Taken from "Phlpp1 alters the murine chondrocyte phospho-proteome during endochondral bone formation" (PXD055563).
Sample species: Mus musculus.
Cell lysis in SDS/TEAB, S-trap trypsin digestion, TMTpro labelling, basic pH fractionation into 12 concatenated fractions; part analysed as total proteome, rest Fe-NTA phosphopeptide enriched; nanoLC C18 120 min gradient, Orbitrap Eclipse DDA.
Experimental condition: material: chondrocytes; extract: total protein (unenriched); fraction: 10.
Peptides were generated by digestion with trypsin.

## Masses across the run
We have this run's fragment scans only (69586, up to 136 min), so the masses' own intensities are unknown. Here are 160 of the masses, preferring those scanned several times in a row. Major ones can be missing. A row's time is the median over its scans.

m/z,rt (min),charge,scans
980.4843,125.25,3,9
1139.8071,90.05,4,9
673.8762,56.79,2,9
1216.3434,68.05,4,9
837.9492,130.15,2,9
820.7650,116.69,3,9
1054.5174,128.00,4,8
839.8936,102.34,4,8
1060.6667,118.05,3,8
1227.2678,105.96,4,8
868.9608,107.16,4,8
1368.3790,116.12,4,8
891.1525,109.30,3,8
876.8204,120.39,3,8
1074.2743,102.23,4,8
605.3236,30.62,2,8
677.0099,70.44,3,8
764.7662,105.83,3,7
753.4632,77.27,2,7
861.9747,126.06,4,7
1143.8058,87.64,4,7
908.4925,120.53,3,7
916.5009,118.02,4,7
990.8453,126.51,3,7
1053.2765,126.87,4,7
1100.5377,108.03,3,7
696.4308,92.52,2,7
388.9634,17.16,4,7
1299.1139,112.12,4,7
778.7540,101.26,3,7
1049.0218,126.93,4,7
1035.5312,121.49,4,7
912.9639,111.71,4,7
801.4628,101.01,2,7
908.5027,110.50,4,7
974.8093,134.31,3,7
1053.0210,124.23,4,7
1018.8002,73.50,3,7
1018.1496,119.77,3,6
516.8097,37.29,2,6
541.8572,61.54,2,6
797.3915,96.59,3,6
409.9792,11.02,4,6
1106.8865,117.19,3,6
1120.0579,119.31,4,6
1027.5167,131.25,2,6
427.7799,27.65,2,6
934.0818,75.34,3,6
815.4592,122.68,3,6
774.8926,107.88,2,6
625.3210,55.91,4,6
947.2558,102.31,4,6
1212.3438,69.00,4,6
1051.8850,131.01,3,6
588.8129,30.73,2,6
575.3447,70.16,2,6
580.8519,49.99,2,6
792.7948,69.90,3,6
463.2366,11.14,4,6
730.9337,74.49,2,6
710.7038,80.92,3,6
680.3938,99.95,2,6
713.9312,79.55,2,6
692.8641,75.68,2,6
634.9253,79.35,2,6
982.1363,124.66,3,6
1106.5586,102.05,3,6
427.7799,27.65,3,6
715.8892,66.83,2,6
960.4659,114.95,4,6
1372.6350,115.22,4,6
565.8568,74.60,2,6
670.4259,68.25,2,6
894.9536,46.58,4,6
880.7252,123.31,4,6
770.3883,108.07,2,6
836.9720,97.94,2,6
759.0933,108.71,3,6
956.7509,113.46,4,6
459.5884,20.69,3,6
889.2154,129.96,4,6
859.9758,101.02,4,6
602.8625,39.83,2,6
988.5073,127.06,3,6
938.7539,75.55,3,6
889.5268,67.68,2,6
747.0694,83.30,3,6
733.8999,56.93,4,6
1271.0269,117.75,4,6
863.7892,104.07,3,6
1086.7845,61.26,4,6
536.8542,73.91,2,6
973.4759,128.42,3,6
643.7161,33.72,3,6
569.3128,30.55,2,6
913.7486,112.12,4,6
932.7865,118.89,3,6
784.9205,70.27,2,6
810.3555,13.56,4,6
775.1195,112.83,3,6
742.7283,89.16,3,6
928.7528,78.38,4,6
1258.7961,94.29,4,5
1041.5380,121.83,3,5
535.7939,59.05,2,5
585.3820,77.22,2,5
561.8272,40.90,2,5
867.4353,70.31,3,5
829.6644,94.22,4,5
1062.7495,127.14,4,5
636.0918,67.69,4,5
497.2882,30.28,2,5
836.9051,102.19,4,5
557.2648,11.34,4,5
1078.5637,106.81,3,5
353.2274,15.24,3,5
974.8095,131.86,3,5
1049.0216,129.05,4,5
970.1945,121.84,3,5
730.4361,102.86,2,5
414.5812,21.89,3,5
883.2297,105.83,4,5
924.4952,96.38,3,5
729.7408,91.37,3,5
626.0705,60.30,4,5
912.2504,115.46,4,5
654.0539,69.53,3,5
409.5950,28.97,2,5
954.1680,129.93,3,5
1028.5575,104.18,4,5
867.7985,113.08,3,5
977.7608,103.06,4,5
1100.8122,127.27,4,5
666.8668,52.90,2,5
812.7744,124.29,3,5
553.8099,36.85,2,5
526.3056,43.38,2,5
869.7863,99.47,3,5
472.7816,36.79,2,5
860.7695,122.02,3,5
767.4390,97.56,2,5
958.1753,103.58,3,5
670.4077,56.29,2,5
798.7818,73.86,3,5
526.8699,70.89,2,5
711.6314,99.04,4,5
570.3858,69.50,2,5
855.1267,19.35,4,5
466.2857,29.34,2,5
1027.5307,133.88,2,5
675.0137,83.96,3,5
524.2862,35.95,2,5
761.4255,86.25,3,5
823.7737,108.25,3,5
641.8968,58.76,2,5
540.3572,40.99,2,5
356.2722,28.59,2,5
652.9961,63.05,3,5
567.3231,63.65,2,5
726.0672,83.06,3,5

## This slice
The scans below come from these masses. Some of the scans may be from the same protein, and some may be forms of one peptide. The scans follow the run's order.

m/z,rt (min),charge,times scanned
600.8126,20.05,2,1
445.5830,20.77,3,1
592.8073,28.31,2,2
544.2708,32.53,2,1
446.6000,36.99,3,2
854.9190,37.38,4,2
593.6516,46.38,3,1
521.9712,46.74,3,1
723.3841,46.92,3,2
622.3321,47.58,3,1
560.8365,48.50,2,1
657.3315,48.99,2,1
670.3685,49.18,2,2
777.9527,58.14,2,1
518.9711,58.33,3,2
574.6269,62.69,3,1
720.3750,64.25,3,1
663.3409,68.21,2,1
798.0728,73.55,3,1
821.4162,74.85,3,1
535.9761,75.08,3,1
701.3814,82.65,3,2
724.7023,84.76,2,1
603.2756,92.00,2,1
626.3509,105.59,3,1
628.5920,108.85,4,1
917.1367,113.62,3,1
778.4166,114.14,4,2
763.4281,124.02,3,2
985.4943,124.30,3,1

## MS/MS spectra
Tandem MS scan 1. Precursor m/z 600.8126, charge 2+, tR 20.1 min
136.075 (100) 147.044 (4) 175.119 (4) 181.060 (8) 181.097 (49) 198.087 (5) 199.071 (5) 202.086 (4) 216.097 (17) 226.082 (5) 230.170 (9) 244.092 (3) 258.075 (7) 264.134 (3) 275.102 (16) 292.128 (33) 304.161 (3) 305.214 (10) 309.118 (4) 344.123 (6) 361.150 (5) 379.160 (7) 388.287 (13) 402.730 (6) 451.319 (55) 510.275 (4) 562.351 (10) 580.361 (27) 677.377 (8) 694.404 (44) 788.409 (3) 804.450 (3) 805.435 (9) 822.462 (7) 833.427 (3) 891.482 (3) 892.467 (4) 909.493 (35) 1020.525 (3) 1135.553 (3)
Peak identities: 136.075 is imm Y, 198.087 is internal QS-H2O, 216.097 is internal QS, 226.082 is internal NE-H2O, 244.092 is internal NE, 264.134 is a2, 275.102 is b2-NH3, 292.128 is b2, 305.214 is tag ion, 361.150 is b3-H2O, 379.160 is b3, 402.730 is y4-H2O^2+, 451.319 is y1, 510.275 is y6-H2O^2+, 562.351 is y2-H2O, 580.361 is y2, 677.377 is y3-NH3, 694.404 is y3, 804.450 is y4-H2O, 805.435 is y4-NH3, 822.462 is y4, 891.482 is y5-H2O, 892.467 is y5-NH3, 909.493 is y5, 1020.525 is y6-NH3
Top candidate: YQSQNEK(+304.21) - almost certain, 99%
From: Torsin-1A-interacting protein 1 (Tor1aip1, Q921T2)

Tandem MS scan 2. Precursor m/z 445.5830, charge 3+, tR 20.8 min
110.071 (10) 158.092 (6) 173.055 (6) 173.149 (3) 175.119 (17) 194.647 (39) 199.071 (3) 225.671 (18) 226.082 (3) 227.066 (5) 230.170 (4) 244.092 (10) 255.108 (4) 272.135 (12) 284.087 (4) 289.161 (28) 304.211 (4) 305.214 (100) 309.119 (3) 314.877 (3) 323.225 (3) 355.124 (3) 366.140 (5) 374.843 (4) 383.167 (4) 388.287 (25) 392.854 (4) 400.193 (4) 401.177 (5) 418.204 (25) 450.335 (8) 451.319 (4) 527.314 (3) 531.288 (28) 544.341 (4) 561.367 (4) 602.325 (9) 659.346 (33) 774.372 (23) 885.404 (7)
Peak identities: 158.092 is y1-NH3, 173.055 is internal DG, 175.119 is y1, 244.092 is internal QD, 272.135 is y2-NH3, 289.161 is y2, 305.214 is tag ion, 400.193 is y3-H2O, 401.177 is y3-NH3, 418.204 is y3, 531.288 is y4, 544.341 is b2-NH3, 561.367 is b2, 602.325 is y5, 659.346 is y6, 774.372 is y7, 885.404 is y8-NH3
Top candidate: (+304.21)-KQDGAIENR - highly likely, 90%; alternatively K(+304.21)QDGAIENR - less likely, 10%
From: Plasma membrane calcium-transporting ATPase 1 (Atp2b1, G5E829)

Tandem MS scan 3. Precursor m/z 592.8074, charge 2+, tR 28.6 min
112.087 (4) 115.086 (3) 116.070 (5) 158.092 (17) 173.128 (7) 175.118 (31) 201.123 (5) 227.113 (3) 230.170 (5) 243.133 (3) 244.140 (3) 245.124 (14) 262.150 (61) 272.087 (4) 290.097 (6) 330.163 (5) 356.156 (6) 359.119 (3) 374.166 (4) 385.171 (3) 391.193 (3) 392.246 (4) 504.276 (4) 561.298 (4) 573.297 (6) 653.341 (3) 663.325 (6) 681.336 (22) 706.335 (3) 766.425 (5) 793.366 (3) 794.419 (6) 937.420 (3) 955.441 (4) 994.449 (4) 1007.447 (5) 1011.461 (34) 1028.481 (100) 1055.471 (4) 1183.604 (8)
Peak identities: 112.087 is imm R-NH3, 158.092 is y1-NH3, 173.128 is internal SL-CO, 175.118 is y1, 201.123 is internal SL, 243.133 is internal LE, 244.140 is y2-H2O, 245.124 is y2-NH3, 262.150 is y2, 272.087 is internal SDS-H2O, 290.097 is internal SDS, 330.163 is internal SLE, 374.166 is y3-NH3, 391.193 is y3, 392.246 is b1, 504.276 is y4, 573.297 is y5-H2O, 653.341 is a4, 663.325 is b4-H2O, 681.336 is b4, 706.335 is y6, 766.425 is a5, 793.366 is y7, 794.419 is b5
Top candidate: (+304.21)-SSDSLESR - almost certain, 99%
From: Torsin-1A-interacting protein 1 (Tor1aip1, Q921T2)

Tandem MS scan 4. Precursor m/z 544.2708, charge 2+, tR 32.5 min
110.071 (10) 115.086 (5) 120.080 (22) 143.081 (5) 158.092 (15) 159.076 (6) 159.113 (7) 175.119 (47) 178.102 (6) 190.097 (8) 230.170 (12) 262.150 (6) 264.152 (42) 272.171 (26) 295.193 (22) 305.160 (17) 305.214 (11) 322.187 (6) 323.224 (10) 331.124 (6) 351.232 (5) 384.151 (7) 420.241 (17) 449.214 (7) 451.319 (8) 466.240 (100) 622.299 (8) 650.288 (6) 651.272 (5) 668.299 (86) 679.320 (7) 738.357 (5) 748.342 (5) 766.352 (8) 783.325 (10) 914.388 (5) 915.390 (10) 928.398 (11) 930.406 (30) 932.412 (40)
Peak identities: 120.080 is imm F, 158.092 is y1-NH3, 175.119 is y1, 305.160 is y2-NH3, 305.214 is tag ion, 322.187 is y2, 420.241 is b1, 449.214 is y4-NH3, 466.240 is y4, 622.299 is b3, 650.288 is y6-H2O, 651.272 is y6-NH3, 668.299 is y6, 679.320 is b4, 738.357 is a5, 748.342 is b5-H2O, 766.352 is b5
Top candidate: (+304.21)-N(+0.98)SDGSFR - almost certain, 99%
From: Plasma membrane calcium-transporting ATPase 1 (Atp2b1, G5E829)

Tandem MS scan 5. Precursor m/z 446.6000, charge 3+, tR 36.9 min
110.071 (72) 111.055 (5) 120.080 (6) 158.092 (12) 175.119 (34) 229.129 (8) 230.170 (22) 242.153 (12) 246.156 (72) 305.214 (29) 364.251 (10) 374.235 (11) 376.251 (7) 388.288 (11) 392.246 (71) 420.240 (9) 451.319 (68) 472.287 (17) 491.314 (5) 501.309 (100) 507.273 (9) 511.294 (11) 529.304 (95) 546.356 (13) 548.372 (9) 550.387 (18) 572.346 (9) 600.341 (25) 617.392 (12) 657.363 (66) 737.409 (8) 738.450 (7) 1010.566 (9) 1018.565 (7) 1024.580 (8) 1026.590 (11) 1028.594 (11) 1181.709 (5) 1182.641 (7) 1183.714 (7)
Peak identities: 110.071 is imm H, 305.214 is tag ion, 364.251 is a1, 392.246 is b1, 451.319 is y1, 501.309 is a2, 511.294 is b2-H2O, 529.304 is b2, 550.387 is y2, 572.346 is a3, 600.341 is b3, 657.363 is b4, 738.450 is y4
Top candidate: (+304.21)-SHAGMVK(+304.21) - almost certain, 99%
From: Golgi-resident adenosine 3',5'-bisphosphate 3'-phosphatase (Bpnt2, Q80V26)

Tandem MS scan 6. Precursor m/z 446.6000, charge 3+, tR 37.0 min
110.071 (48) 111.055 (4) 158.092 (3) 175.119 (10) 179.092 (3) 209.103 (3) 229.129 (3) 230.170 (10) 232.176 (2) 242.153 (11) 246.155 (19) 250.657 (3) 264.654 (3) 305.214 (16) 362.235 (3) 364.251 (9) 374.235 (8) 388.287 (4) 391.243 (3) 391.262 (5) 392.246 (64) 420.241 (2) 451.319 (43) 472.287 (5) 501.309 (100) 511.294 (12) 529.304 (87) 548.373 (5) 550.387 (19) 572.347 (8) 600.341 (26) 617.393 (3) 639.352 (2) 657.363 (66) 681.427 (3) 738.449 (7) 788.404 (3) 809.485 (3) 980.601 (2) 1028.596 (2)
The same precursor as scan 5 and at about the same time. Shared peaks include scan 5's b1, b2, b3, b4, y1, y2 and y4.
Peak identities: 110.071 is imm H, 209.103 is internal HA, 305.214 is tag ion, 364.251 is a1, 392.246 is b1, 451.319 is y1, 501.309 is a2, 511.294 is b2-H2O, 529.304 is b2, 550.387 is y2, 572.347 is a3, 600.341 is b3, 639.352 is b4-H2O, 657.363 is b4, 681.427 is y3, 738.449 is y4, 788.404 is b5, 809.485 is y5
Top candidate: (+304.21)-SHAGMVK(+304.21) - almost certain, 99%
From: Golgi-resident adenosine 3',5'-bisphosphate 3'-phosphatase (Bpnt2, Q80V26)

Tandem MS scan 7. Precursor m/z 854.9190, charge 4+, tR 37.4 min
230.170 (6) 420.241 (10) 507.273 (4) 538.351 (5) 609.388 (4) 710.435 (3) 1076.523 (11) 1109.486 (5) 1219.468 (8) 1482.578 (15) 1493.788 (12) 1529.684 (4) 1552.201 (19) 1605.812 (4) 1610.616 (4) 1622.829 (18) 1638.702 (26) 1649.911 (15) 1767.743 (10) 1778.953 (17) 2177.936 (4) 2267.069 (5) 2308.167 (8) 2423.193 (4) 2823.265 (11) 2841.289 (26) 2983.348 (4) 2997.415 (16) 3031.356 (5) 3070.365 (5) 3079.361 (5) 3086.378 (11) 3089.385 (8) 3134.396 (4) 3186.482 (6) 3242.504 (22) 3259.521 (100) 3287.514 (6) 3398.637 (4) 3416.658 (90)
Peak identities: 420.241 is b1, 507.273 is b2, 538.351 is y2, 609.388 is y3, 710.435 is y4, 1109.486 is b8, 1638.702 is b12, 1649.911 is y13, 1767.743 is b13, 1778.953 is y14, 2177.936 is b17-NH3, 2308.167 is y18, 2423.193 is y19, 2997.415 is y25, 3416.658 is p
Top candidate: (+304.21)-DSPSSSEDREEDEPSSRPVTSQTASK(+304.21) - highly likely, 90%
From: Torsin-1A-interacting protein 1 (Tor1aip1, Q921T2)

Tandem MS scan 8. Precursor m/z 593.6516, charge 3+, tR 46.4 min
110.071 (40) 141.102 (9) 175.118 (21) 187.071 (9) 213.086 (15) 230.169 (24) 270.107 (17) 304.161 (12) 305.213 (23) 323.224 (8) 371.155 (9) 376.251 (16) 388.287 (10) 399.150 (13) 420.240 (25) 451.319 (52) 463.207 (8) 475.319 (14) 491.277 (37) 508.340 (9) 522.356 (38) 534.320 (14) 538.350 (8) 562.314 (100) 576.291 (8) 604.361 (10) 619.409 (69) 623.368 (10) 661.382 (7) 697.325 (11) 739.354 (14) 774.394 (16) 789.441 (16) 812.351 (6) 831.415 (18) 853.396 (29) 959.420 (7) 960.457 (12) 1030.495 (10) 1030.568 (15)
Peak identities: 187.071 is internal GE, 213.086 is internal PD, 270.107 is internal PDG, 305.213 is tag ion, 399.150 is internal PDGE, 420.240 is b1, 451.319 is y1, 491.277 is b2, 522.356 is y2, 534.320 is a3, 562.314 is b3, 619.409 is y3, 774.394 is b5, 831.415 is b6, 960.457 is b7
Top candidate: (+304.21)-DAAPDGEEAPAK(+304.21) - almost certain, 99%
From: Methionine synthase reductase (Mtrr, Q8C1A3)
Likely interfering peptide: (+304.21)-AVEGQHNYLC(+57.02)AGR, charge 3, m/z 593.64; its peaks: 175.118 is y1, 463.207 is y4, 475.319 is b2, 576.291 is y5, 604.361 is b3, 661.382 is b4, 739.354 is y6, 789.441 is b5, 853.396 is y7

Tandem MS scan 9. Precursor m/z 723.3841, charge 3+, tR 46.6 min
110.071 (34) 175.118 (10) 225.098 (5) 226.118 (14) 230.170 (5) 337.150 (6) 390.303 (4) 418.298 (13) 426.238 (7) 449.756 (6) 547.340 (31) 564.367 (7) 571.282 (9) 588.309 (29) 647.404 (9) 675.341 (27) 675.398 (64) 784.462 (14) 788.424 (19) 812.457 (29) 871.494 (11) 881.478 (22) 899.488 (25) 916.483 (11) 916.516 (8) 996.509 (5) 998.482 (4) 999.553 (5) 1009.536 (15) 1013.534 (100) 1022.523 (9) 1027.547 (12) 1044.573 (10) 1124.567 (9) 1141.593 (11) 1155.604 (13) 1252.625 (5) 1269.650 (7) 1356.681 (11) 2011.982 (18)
Peak identities: 110.071 is imm H, 175.118 is y1, 225.098 is internal HS, 226.118 is internal QP, 390.303 is a1, 418.298 is b1, 547.340 is b2, 571.282 is y6-NH3, 588.309 is y6, 647.404 is a3, 675.341 is y7, 675.398 is b3, 784.462 is a4, 788.424 is y8, 812.457 is b4, 871.494 is a5, 881.478 is b5-H2O, 899.488 is b5, 916.483 is y9, 996.509 is y10-NH3, 999.553 is a6, 1009.536 is b6-H2O, 1013.534 is y10, 1027.547 is b6, 1124.567 is y11-NH3, 1141.593 is y11, 1155.604 is b7, 1252.625 is y12-NH3, 1269.650 is y12, 1356.681 is y13
Top candidate: (+304.21)-LEQHSQQPQLSPATSGR - almost certain, 99%
From: Torsin-1A-interacting protein 1 (Tor1aip1, Q921T2)

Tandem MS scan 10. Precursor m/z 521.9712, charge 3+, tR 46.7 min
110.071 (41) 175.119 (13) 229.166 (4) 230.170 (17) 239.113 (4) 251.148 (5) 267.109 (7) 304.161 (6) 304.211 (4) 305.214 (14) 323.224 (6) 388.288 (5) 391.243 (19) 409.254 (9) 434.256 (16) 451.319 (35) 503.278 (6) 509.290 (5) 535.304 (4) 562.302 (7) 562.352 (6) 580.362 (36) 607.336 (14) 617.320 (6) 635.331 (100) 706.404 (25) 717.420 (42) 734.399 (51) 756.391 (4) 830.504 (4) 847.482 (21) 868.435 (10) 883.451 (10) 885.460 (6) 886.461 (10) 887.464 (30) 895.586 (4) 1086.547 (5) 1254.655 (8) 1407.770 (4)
Peak identities: 110.071 is imm H, 239.113 is internal HE-CO, 251.148 is internal LH, 267.109 is internal HE, 305.214 is tag ion, 434.256 is b1, 451.319 is y1, 503.278 is b2-H2O, 562.352 is y2-H2O, 580.362 is y2, 607.336 is a3, 617.320 is b3-H2O, 635.331 is b3, 706.404 is a4, 717.420 is y3, 734.399 is b4, 830.504 is y4, 847.482 is b5
Top candidate: (+304.21)-ESNVLHEK(+304.21) - almost certain, 99%
From: Golgi-resident adenosine 3',5'-bisphosphate 3'-phosphatase (Bpnt2, Q80V26)

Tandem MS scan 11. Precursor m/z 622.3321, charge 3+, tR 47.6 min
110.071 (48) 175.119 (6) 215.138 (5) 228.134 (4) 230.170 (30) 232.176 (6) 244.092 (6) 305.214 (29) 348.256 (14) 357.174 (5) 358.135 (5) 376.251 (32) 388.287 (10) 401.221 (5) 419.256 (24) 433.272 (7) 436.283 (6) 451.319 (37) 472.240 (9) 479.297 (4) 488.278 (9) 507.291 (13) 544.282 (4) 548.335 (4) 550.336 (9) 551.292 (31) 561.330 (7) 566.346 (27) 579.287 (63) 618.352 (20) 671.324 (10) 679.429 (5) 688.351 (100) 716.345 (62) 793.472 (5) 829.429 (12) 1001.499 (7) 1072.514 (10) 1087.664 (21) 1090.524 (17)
Peak identities: 110.071 is imm H, 228.134 is internal LN, 244.092 is internal NE, 305.214 is tag ion, 357.174 is internal LNE, 358.135 is internal NEN, 419.256 is b1, 451.319 is y1, 472.240 is b5^2+, 548.335 is y2-H2O, 551.292 is a2, 566.346 is y2, 579.287 is b2, 679.429 is y3, 688.351 is a3, 716.345 is b3, 793.472 is y4, 829.429 is b4, 1072.514 is b6
Top candidate: (+304.21)-NC(+57.02)HLNENIDK(+304.21) - almost certain, 99%
From: Isopentenyl-diphosphate Delta-isomerase 1 (Idi1, P58044)

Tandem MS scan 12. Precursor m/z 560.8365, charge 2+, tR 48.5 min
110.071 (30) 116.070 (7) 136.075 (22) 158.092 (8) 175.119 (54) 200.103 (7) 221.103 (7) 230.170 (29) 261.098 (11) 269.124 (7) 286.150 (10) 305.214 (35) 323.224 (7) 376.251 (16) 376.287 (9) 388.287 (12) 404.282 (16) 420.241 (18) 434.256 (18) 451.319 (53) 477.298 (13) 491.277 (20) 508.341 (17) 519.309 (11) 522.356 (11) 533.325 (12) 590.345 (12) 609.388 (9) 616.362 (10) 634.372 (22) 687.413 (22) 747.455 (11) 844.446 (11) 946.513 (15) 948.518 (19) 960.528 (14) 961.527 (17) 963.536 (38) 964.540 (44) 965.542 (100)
Peak identities: 158.092 is y1-NH3, 175.119 is y1, 286.150 is y2-NH3, 305.214 is tag ion, 434.256 is b1, 533.325 is b2, 616.362 is b3-H2O, 634.372 is b3, 687.413 is y6, 747.455 is b4
Top candidate: (+304.21)-EVTLAQR - almost certain, 99%
From: Supervillin (Svil, Q8K4L3)

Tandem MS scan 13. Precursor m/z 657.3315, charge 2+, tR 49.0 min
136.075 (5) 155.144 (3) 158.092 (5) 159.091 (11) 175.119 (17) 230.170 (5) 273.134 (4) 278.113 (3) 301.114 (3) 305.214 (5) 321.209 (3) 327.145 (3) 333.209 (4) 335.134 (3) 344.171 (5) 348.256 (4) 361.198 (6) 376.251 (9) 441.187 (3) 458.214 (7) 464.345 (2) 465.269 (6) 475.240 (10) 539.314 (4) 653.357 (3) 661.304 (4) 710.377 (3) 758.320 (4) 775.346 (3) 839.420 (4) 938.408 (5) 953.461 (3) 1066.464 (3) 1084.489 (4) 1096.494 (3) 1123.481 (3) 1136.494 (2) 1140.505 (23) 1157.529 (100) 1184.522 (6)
Peak identities: 136.075 is imm Y, 158.092 is y1-NH3, 159.091 is imm W, 175.119 is y1, 301.114 is internal NGE, 305.214 is tag ion, 335.134 is internal YNG, 344.171 is y2-NH3, 348.256 is a1, 361.198 is y2, 376.251 is b1, 458.214 is y3-NH3, 475.240 is y3, 539.314 is b2, 653.357 is b3, 661.304 is y5, 710.377 is b4, 758.320 is y6-NH3, 775.346 is y6, 839.420 is b5, 938.408 is y7, 953.461 is b6
Top candidate: (+304.21)-AYNGENWR - almost certain, 99%
From: Cartilage-associated protein (Crtap, Q9CYD3)

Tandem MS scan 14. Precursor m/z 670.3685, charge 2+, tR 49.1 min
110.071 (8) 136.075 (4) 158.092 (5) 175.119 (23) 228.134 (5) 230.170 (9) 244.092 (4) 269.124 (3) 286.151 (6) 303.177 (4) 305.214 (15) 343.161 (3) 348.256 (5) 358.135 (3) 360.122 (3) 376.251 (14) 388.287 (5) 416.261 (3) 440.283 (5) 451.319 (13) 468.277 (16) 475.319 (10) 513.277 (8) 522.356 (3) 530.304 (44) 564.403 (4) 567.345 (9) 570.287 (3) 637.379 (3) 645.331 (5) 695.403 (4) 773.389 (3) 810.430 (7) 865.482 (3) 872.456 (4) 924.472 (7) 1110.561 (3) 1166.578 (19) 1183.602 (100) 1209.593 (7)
Peak identities: 136.075 is imm Y, 158.092 is y1-NH3, 175.119 is y1, 286.151 is y2-NH3, 303.177 is y2, 305.214 is tag ion, 343.161 is internal VQD, 358.135 is internal QDN, 416.261 is y3, 440.283 is a1, 468.277 is b1, 513.277 is y4-NH3, 530.304 is y4, 567.345 is b2, 645.331 is y5, 695.403 is b3, 773.389 is y6, 810.430 is b4, 872.456 is y7, 924.472 is b5
Top candidate: (+304.21)-YVQDNLQR - almost certain, 99%
From: Methionine synthase reductase (Mtrr, Q8C1A3)

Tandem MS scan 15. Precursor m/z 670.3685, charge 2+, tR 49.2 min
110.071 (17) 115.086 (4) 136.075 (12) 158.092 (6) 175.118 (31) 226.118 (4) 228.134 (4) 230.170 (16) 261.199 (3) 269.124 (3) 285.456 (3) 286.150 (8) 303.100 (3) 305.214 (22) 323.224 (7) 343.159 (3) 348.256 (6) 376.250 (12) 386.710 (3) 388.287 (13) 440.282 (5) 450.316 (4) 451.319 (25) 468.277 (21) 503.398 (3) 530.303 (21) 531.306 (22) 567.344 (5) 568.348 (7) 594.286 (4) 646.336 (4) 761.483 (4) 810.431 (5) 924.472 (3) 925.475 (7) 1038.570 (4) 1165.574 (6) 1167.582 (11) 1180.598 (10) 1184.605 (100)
The same precursor as scan 14 and at about the same time. The peaks in common include that scan's b1, b2, b4, b5, y1 and y4.
Peak identities: 136.075 is imm Y, 158.092 is y1-NH3, 175.118 is y1, 286.150 is y2-NH3, 305.214 is tag ion, 343.159 is internal VQD, 440.282 is a1, 468.277 is b1, 530.303 is y4, 567.344 is b2, 810.431 is b4, 924.472 is b5
Top candidate: (+304.21)-YVQDNLQR - almost certain, 98%
From: Methionine synthase reductase (Mtrr, Q8C1A3)

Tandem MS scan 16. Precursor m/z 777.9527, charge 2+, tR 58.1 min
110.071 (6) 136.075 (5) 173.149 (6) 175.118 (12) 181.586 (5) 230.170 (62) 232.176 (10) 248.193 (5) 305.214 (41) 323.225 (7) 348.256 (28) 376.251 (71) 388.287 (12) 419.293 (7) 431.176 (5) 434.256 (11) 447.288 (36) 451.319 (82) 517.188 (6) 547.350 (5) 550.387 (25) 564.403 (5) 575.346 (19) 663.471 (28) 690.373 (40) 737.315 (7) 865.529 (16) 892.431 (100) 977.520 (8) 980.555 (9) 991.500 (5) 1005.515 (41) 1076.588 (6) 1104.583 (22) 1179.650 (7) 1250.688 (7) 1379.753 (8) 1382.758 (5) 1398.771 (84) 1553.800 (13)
Peak identities: 305.214 is tag ion, 348.256 is a1, 376.251 is b1, 419.293 is a2, 431.176 is internal DSDL, 447.288 is b2, 451.319 is y1, 547.350 is a3, 550.387 is y2, 575.346 is b3, 663.471 is y3, 690.373 is b4, 865.529 is y5, 892.431 is b6, 977.520 is a7, 980.555 is y6, 1005.515 is b7, 1076.588 is a8, 1104.583 is b8, 1179.650 is y8
Top candidate: (+304.21)-AAQDSDLVK(+304.21) - almost certain, 99%
From: Torsin-1A-interacting protein 1 (Tor1aip1, Q921T2)

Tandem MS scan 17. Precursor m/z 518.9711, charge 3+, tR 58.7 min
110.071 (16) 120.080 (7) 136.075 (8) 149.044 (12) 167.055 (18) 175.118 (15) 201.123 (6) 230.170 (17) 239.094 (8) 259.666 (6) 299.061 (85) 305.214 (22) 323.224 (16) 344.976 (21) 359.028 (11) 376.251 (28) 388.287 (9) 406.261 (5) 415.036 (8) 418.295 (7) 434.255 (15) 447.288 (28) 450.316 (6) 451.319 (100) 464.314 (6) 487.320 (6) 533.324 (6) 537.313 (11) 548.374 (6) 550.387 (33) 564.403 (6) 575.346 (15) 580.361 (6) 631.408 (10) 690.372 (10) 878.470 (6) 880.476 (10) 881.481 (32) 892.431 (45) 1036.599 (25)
Same neutral mass as scan 16, in a different charge state. Recurring here: that scan's b1, b2, b3, b4, b6, y1 and y2.
Peak identities: 305.214 is tag ion, 376.251 is b1, 447.288 is b2, 451.319 is y1, 550.387 is y2, 575.346 is b3, 690.372 is b4, 892.431 is b6
Top candidate: (+304.21)-AAQDSDLVK(+304.21) - almost certain, 99%
From: Torsin-1A-interacting protein 1 (Tor1aip1, Q921T2)

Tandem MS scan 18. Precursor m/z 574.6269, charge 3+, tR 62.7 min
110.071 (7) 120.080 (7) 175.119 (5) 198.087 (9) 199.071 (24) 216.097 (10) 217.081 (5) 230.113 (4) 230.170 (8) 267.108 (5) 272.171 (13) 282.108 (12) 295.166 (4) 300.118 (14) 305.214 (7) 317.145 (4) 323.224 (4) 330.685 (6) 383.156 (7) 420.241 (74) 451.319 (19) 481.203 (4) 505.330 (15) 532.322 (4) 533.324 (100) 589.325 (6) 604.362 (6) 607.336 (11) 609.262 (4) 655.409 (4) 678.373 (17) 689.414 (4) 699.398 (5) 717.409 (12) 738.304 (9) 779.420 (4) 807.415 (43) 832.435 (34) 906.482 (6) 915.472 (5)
Peak identities: 110.071 is imm H, 120.080 is imm F, 267.108 is b2, 305.214 is tag ion, 451.319 is y1, 481.203 is b4, 609.262 is b5, 655.409 is y3, 738.304 is b6
Top candidate: HEVDQELTDGFK(+304.21) - highly likely, 90%
From: Torsin-1A-interacting protein 1 (Tor1aip1, Q921T2)

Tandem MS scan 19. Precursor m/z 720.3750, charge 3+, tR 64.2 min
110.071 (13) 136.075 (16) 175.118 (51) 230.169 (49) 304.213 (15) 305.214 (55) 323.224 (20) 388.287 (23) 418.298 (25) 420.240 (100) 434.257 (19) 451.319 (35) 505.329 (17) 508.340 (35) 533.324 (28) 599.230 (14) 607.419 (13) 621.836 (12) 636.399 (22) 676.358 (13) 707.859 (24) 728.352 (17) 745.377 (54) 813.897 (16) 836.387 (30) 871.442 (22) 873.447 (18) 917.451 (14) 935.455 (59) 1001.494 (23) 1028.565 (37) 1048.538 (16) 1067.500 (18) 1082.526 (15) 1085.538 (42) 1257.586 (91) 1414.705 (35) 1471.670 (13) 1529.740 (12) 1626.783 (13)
Peak identities: 136.075 is imm Y, 175.118 is y1, 304.213 is y2^2+, 305.214 is tag ion, 420.240 is b1, 505.329 is a2, 533.324 is b2, 599.230 is internal PN(+0.98)GDVD, 607.419 is y2, 621.836 is y7^2+, 707.859 is y9^2+, 813.897 is y11^2+, 917.451 is b6, 1028.565 is y5, 1414.705 is y9, 1529.740 is y10, 1626.783 is y11
Top candidate: (+304.21)-DLPN(+0.98)GDVDEYEK(+304.21)R - almost certain, 99%
From: ATP-dependent RNA helicase DDX50 (Ddx50, Q99MJ9)

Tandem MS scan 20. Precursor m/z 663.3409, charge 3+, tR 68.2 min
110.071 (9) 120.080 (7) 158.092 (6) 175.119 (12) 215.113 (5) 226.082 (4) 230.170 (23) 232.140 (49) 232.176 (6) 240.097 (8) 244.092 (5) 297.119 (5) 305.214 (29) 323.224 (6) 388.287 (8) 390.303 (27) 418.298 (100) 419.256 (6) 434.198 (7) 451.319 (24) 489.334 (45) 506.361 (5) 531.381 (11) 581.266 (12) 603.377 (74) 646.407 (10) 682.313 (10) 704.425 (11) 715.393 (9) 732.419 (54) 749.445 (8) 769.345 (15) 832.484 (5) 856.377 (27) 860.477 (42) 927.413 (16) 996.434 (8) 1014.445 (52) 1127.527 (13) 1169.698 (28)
Peak identities: 120.080 is imm F, 158.092 is y1-NH3, 175.119 is y1, 215.113 is y2-NH3, 226.082 is internal NE-H2O, 232.140 is y2, 244.092 is internal NE, 305.214 is tag ion, 390.303 is a1, 418.298 is b1, 434.198 is y4, 489.334 is b2, 581.266 is y5, 603.377 is b3, 682.313 is y6, 704.425 is a4, 715.393 is b4-NH3, 732.419 is b4, 769.345 is y7, 832.484 is a5, 856.377 is y8, 860.477 is b5, 927.413 is y9, 996.434 is y10-H2O, 1014.445 is y10, 1127.527 is y11
Top candidate: (+304.21)-IANEQISASSTFSDGR isolated at M+1 - almost certain, 99%
From: Neuropilin-2 (Nrp2, O35375)

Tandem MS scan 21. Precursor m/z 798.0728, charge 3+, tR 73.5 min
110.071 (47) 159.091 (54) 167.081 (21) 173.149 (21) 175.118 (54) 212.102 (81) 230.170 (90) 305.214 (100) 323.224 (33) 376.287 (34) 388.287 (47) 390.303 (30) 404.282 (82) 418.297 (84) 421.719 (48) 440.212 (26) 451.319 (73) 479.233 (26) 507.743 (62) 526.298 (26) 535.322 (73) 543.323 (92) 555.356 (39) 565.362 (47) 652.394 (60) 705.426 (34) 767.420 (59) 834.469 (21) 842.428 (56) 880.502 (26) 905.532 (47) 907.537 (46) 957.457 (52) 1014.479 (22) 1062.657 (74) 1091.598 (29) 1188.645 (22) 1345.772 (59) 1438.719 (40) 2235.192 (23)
Peak identities: 110.071 is imm H, 159.091 is imm W, 212.102 is internal PN, 305.214 is tag ion, 390.303 is a1, 418.297 is b1, 421.719 is b5^2+, 440.212 is internal PNLD, 451.319 is y1, 479.233 is b6^2+, 507.743 is b7^2+, 555.356 is b2, 565.362 is y2, 652.394 is y3, 767.420 is y4, 842.428 is b5, 880.502 is y5, 957.457 is b6, 1014.479 is b7, 1091.598 is y7
Top candidate: (+304.21)-LHGDDN(+0.98)GWTPNLDSNK(+304.21) - almost certain, 99%
From: Neuropilin-2 (Nrp2, O35375)

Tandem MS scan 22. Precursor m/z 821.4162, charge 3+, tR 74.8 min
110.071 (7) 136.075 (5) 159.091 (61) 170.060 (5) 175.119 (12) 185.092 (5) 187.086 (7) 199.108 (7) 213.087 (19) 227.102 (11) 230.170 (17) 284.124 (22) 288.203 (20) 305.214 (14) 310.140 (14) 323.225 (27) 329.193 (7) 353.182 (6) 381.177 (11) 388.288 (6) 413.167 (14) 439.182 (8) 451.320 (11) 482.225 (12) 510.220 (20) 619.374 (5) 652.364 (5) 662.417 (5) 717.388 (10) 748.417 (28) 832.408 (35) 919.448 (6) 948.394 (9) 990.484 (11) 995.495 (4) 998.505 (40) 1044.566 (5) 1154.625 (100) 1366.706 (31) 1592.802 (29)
Peak identities: 175.119 is y1, 288.203 is y2, 305.214 is tag ion, 619.374 is b4, 717.388 is y7, 748.417 is b5, 832.408 is y8, 919.448 is y9, 990.484 is y10, 1044.566 is b9
Top candidate: (+304.21)-GLGSEPAAGEAEVASDGGTVDLR - highly likely, 90%
From: Golgi-resident adenosine 3',5'-bisphosphate 3'-phosphatase (Bpnt2, Q80V26)

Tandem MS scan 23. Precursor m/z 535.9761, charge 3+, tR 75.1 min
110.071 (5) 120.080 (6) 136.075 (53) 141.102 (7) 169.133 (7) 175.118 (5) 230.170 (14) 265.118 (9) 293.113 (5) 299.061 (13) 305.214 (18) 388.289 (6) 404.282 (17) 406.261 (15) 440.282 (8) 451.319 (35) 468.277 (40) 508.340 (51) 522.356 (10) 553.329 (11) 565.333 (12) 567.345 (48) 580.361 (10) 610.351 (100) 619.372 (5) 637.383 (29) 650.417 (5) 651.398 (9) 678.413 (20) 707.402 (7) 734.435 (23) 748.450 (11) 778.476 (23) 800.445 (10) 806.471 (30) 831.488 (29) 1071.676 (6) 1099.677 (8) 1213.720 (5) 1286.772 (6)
Peak identities: 120.080 is imm F, 136.075 is imm Y, 265.118 is internal YE-CO, 293.113 is internal YE, 305.214 is tag ion, 406.261 is b1, 451.319 is y1, 508.340 is y2, 553.329 is b2, 610.351 is b3, 619.372 is y3-H2O, 637.383 is y3, 707.402 is b4, 778.476 is a5, 800.445 is y4, 806.471 is b5
Top candidate: (+304.21)-TFGPVYEGK(+304.21) - almost certain, 99%
From: ATP-dependent RNA helicase DDX50 (Ddx50, Q99MJ9)

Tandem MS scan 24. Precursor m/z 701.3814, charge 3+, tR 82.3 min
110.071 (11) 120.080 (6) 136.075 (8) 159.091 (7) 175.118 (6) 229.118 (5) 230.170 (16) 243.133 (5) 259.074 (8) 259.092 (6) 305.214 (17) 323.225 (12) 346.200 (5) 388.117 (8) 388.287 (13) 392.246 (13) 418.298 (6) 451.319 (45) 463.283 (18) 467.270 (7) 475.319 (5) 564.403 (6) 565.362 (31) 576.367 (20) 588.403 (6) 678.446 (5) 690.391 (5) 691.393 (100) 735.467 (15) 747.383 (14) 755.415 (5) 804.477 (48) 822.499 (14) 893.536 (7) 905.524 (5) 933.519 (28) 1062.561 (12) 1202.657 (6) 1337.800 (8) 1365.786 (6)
Peak identities: 229.118 is internal ID, 243.133 is internal LE, 259.092 is internal EE, 305.214 is tag ion, 392.246 is b1, 451.319 is y1, 463.283 is b2, 565.362 is y2, 576.367 is b3, 678.446 is y3, 691.393 is b4, 735.467 is y4, 804.477 is b5, 822.499 is y5, 893.536 is y6, 905.524 is a6, 933.519 is b6, 1062.561 is b7
Top candidate: (+304.21)-SAIDLEEM(+15.99)ASGLNK(+304.21) - almost certain, 99%
From: Signal recognition particle subunit SRP54 (Srp54, P14576)

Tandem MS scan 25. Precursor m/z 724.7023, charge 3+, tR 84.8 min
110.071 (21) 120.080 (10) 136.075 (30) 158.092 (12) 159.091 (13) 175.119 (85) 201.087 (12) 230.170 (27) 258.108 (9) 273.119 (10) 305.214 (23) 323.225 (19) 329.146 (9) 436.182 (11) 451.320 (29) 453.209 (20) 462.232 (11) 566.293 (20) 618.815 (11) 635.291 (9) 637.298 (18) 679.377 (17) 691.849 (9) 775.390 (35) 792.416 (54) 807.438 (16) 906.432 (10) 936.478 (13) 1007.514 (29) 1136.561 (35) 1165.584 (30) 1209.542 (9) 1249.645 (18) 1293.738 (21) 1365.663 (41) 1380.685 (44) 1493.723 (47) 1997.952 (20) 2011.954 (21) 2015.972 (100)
Peak identities: 136.075 is imm Y, 158.092 is y1-NH3, 175.119 is y1, 201.087 is internal EA, 258.108 is internal EQ, 273.119 is y2-NH3, 305.214 is tag ion, 329.146 is internal AEQ, 436.182 is y3-NH3, 453.209 is y3, 462.232 is b5^2+, 566.293 is y4, 618.815 is b8^2+, 679.377 is y5, 775.390 is b4-NH3, 792.416 is b4, 807.438 is y6, 906.432 is b5-NH3, 936.478 is y7, 1007.514 is y8, 1136.561 is y9, 1165.584 is b7, 1249.645 is y10, 1365.663 is b9, 1380.685 is y11, 1493.723 is b10
Top candidate: (+304.21)-SREDMIEAEQIIYDR - almost certain, 99%
From: Proteasome activator complex subunit 4 (Psme4, Q5SSW2)

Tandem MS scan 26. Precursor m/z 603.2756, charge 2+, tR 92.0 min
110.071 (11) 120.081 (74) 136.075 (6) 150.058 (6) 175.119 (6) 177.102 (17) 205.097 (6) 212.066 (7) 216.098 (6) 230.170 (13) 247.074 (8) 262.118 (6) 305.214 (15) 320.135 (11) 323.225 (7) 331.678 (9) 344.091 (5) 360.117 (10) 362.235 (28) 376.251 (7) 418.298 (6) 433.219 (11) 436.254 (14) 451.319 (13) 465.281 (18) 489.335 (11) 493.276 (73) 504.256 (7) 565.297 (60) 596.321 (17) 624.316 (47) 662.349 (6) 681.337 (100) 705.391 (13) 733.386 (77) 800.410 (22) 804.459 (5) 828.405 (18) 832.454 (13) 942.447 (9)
Peak identities: 120.081 is imm F, 150.058 is y1, 177.102 is internal GF-CO, 205.097 is internal GF, 247.074 is y2-NH3, 262.118 is internal FN, 305.214 is tag ion, 362.235 is b1, 465.281 is a2, 493.276 is b2, 596.321 is a3, 624.316 is b3, 681.337 is b4, 800.410 is a5, 828.405 is b5, 942.447 is b6
Top candidate: (+304.21)-GMMGFNNM - almost certain, 99%
From: Signal recognition particle subunit SRP54 (Srp54, P14576)

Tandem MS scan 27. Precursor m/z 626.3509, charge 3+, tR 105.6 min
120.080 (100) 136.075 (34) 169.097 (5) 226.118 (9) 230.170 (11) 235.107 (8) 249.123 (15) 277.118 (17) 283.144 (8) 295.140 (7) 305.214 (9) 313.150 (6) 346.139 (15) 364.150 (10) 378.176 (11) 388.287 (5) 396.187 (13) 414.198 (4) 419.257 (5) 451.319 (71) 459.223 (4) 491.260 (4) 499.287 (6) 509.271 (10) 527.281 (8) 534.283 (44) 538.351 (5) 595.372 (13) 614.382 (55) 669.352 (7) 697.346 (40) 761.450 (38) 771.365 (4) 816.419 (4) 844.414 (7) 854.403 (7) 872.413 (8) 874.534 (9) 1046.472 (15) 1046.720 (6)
Peak identities: 120.080 is imm F, 136.075 is imm Y, 169.097 is internal PA, 226.118 is internal PAG, 249.123 is a2, 277.118 is b2, 305.214 is tag ion, 313.150 is internal PAGS, 346.139 is b3-H2O, 364.150 is b3, 414.198 is internal PAGST, 451.319 is y1, 459.223 is b4-H2O, 527.281 is internal PAGSTL, 614.382 is y2, 761.450 is y3, 771.365 is b8-H2O, 872.413 is b9-H2O, 874.534 is y4
Top candidate: FESLPAGSTLIFYK(+304.21) - highly likely, 90%
From: Torsin-1A-interacting protein 1 (Tor1aip1, Q921T2) (or a close relative)

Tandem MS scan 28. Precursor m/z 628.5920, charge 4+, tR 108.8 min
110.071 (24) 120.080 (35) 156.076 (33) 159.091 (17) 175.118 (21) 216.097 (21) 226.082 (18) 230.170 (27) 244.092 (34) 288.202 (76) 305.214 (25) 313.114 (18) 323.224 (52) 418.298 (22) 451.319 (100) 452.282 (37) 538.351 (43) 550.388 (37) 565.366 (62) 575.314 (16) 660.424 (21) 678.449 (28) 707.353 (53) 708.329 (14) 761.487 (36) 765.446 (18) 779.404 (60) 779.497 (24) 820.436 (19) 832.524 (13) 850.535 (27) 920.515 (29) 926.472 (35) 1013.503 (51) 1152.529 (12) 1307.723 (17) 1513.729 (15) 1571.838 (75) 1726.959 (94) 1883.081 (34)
Peak identities: 120.080 is imm F, 305.214 is tag ion, 451.319 is y1, 550.388 is y2, 707.353 is b4, 820.436 is b5, 1513.729 is b11
Top candidate: (+304.21)-EASDIILTDDNFTSIVK(+304.21), carrying a sodium ion in place of a proton (+21.982 Da) at an undetermined site - about even, 40%
From: Plasma membrane calcium-transporting ATPase 1 (Atp2b1, G5E829) (or a close relative), if the peptide is right

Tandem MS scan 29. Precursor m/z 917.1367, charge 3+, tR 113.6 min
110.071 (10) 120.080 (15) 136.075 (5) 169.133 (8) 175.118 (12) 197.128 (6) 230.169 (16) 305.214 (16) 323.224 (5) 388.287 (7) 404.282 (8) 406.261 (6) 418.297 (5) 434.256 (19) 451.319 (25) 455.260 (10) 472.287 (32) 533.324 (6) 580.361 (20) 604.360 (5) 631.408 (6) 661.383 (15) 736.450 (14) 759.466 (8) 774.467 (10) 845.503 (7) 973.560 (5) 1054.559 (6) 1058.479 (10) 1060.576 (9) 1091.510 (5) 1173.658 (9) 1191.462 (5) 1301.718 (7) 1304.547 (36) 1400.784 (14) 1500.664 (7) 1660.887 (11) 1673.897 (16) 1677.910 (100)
Peak identities: 120.080 is imm F, 136.075 is imm Y, 305.214 is tag ion, 451.319 is y1, 580.361 is y2, 736.450 is y4, 1058.479 is b9, 1304.547 is b11, 1500.664 is b13, 1673.897 is y13-H2O
Top candidate: IPFYGSYTEMDPVIIASEGVEK(+304.21) - highly likely, 90%
From: Signal recognition particle subunit SRP54 (Srp54, P14576)

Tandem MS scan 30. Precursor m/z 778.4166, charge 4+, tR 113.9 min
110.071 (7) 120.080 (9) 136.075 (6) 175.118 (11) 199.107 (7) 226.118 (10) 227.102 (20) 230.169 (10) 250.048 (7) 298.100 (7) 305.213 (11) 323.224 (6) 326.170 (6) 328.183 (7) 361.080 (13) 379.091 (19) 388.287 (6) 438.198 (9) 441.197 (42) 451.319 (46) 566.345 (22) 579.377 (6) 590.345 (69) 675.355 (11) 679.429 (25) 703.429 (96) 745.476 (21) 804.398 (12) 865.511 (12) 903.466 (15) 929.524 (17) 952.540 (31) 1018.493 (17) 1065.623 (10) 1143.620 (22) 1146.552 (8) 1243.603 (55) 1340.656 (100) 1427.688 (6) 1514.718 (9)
Peak identities: 110.071 is imm H, 136.075 is imm Y, 175.118 is y1, 199.107 is internal PE-CO, 226.118 is internal PQ, 227.102 is internal PE, 305.213 is tag ion, 326.170 is internal DIP, 328.183 is internal VDL, 438.198 is internal PPQD, 441.197 is internal PEVD, 590.345 is b3, 675.355 is y5, 703.429 is b4, 804.398 is y6, 903.466 is y7, 929.524 is b6, 1018.493 is y8, 1143.620 is b8, 1146.552 is y9, 1243.603 is y10, 1340.656 is y11, 1427.688 is y12, 1514.718 is y13
Top candidate: (+304.21)-GLDIPEVDLVIQSSPPQDVESYIHR - almost certain, 99%
From: ATP-dependent RNA helicase DDX50 (Ddx50, Q99MJ9)

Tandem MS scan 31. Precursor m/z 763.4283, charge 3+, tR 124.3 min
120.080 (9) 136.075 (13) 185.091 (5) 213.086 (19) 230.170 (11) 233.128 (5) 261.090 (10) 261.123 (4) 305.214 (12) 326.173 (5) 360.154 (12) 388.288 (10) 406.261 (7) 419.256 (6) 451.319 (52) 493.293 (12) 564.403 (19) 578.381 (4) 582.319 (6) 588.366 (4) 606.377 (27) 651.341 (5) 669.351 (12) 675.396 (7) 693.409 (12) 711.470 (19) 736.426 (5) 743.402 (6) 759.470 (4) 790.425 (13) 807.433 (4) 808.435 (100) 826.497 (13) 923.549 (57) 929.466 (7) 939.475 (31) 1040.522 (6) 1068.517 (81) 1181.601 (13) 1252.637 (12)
Peak identities: 120.080 is imm F, 185.091 is internal PD-CO, 213.086 is internal PD, 261.090 is internal ME, 305.214 is tag ion, 326.173 is internal LPD, 360.154 is internal PDF, 406.261 is b1, 451.319 is y1, 493.293 is b2, 564.403 is y2, 578.381 is a3, 588.366 is b3-H2O, 606.377 is b3, 675.396 is y9^2+, 693.409 is b4, 711.470 is y3, 790.425 is b5-H2O, 808.435 is b5, 826.497 is y4, 923.549 is y5, 939.475 is b6, 1040.522 is a7, 1068.517 is b7, 1181.601 is b8, 1252.637 is b9
Top candidate: (+304.21)-TSISDMELALPDFLK(+304.21) - almost certain, 99%
From: Cartilage-associated protein (Crtap, Q9CYD3)

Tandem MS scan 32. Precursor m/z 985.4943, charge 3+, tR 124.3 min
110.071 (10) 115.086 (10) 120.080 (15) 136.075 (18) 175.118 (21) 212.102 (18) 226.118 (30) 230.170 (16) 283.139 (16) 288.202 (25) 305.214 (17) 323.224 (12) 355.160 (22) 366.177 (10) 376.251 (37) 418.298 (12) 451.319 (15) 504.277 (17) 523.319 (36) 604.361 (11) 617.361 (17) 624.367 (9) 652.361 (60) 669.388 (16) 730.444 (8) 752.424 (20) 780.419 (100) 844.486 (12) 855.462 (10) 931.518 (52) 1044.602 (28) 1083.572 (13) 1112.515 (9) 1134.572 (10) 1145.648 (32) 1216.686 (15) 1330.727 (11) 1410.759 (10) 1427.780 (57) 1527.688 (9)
Peak identities: 120.080 is imm F, 136.075 is imm Y, 175.118 is y1, 212.102 is internal PN, 226.118 is internal QP, 283.139 is internal PNA, 288.202 is y2, 305.214 is tag ion, 355.160 is internal EQP, 376.251 is b1, 504.277 is y4, 523.319 is b2, 617.361 is y5, 624.367 is a3, 652.361 is b3, 730.444 is y6, 752.424 is a4, 780.419 is b4, 844.486 is y7, 931.518 is y8, 1044.602 is y9, 1134.572 is b7, 1145.648 is y10, 1216.686 is y11, 1330.727 is y12, 1410.759 is y13-NH3, 1427.780 is y13, 1527.688 is b10
Top candidate: (+304.21)-AFEQPQEYDDPNATISNILSELR - almost certain, 99%
From: Intraflagellar transport protein 57 homolog (Ift57, Q8BXG3)

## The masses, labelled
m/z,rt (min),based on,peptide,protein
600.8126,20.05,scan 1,YQSQNEK(+304.21),Tor1aip1
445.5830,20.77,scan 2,(+304.21)-KQDGAIENR (site uncertain),Atp2b1
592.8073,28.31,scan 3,(+304.21)-SSDSLESR,Tor1aip1
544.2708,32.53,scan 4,(+304.21)-N(+0.98)SDGSFR,Atp2b1
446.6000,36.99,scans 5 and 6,(+304.21)-SHAGMVK(+304.21),Bpnt2
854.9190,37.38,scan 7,(+304.21)-DSPSSSEDREEDEPSSRPVTSQTASK(+304.21),Tor1aip1
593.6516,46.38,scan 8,(+304.21)-DAAPDGEEAPAK(+304.21),Mtrr
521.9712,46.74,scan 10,(+304.21)-ESNVLHEK(+304.21),Bpnt2
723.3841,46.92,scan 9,(+304.21)-LEQHSQQPQLSPATSGR,Tor1aip1
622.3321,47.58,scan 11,(+304.21)-NC(+57.02)HLNENIDK(+304.21),Idi1
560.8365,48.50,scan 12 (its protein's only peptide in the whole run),(+304.21)-EVTLAQR,Svil (rests on one peptide)
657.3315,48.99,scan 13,(+304.21)-AYNGENWR,Crtap
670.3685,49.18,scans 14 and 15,(+304.21)-YVQDNLQR,Mtrr
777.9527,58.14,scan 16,(+304.21)-AAQDSDLVK(+304.21),Tor1aip1
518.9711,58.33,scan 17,(+304.21)-AAQDSDLVK(+304.21),Tor1aip1
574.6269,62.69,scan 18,HEVDQELTDGFK(+304.21),Tor1aip1
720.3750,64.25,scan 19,(+304.21)-DLPN(+0.98)GDVDEYEK(+304.21)R,Ddx50
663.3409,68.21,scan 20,(+304.21)-IANEQISASSTFSDGR isolated at M+1,Nrp2
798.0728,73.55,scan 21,(+304.21)-LHGDDN(+0.98)GWTPNLDSNK(+304.21),Nrp2
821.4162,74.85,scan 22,(+304.21)-GLGSEPAAGEAEVASDGGTVDLR,Bpnt2
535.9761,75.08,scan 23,(+304.21)-TFGPVYEGK(+304.21),Ddx50
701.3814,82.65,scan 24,(+304.21)-SAIDLEEM(+15.99)ASGLNK(+304.21),Srp54
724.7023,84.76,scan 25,(+304.21)-SREDMIEAEQIIYDR,Psme4
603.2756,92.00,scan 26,(+304.21)-GMMGFNNM,Srp54
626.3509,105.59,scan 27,FESLPAGSTLIFYK(+304.21),Tor1aip1 (or a close relative)
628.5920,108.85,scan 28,(+304.21)-EASDIILTDDNFTSIVK(+304.21) + a sodium ion in place of a proton (+21.982 Da) (site open) (only a guess),"Atp2b1 (or a close relative), if the peptide is right"
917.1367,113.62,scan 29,IPFYGSYTEMDPVIIASEGVEK(+304.21),Srp54
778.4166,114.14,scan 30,(+304.21)-GLDIPEVDLVIQSSPPQDVESYIHR,Ddx50
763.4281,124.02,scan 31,(+304.21)-TSISDMELALPDFLK(+304.21),Crtap
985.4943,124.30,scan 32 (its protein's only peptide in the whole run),(+304.21)-AFEQPQEYDDPNATISNILSELR,Ift57 (rests on one peptide)

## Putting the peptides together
- Scans 1, 3, 7, 9, 16, 17, 18 and 27: 7 peptides of Torsin-1A-interacting protein 1 (Tor1aip1, Q921T2). These scans cover residues 130-146, 150-175, 252-259, 391-397, 462-482 and 493-506 of its 595 residues. 1 of the peptides could also come from a close relative.
- Scans 2 and 4: 2 peptides of Plasma membrane calcium-transporting ATPase 1 (Atp2b1, G5E829). These scans cover residues 312-320 and 591-597 of its 1220 residues. Scan 28 may belong here too.
- Scans 5, 6, 10 and 22: 3 peptides of Golgi-resident adenosine 3',5'-bisphosphate 3'-phosphatase (Bpnt2, Q80V26). These scans cover residues 40-62, 84-91 and 242-248 of its 356 residues.
- Scans 8, 14 and 15: 2 peptides of Methionine synthase reductase (Mtrr, Q8C1A3). These scans cover residues 610-629 of its 696 residues.
- Scans 13 and 31: 2 peptides of Cartilage-associated protein (Crtap, Q9CYD3). These scans cover residues 215-237 of its 400 residues.
- Scans 19, 23 and 30: 3 peptides of ATP-dependent RNA helicase DDX50 (Ddx50, Q99MJ9). These scans cover residues 94-106, 164-172 and 448-472 of its 734 residues.
- Scans 20 and 21: 2 peptides of Neuropilin-2 (Nrp2, O35375). These scans cover residues 288-303 and 311-326 of its 931 residues.
- Scans 24, 26 and 29: 3 peptides of Signal recognition particle subunit SRP54 (Srp54, P14576). These scans cover residues 58-71, 157-178 and 497-504 of its 504 residues.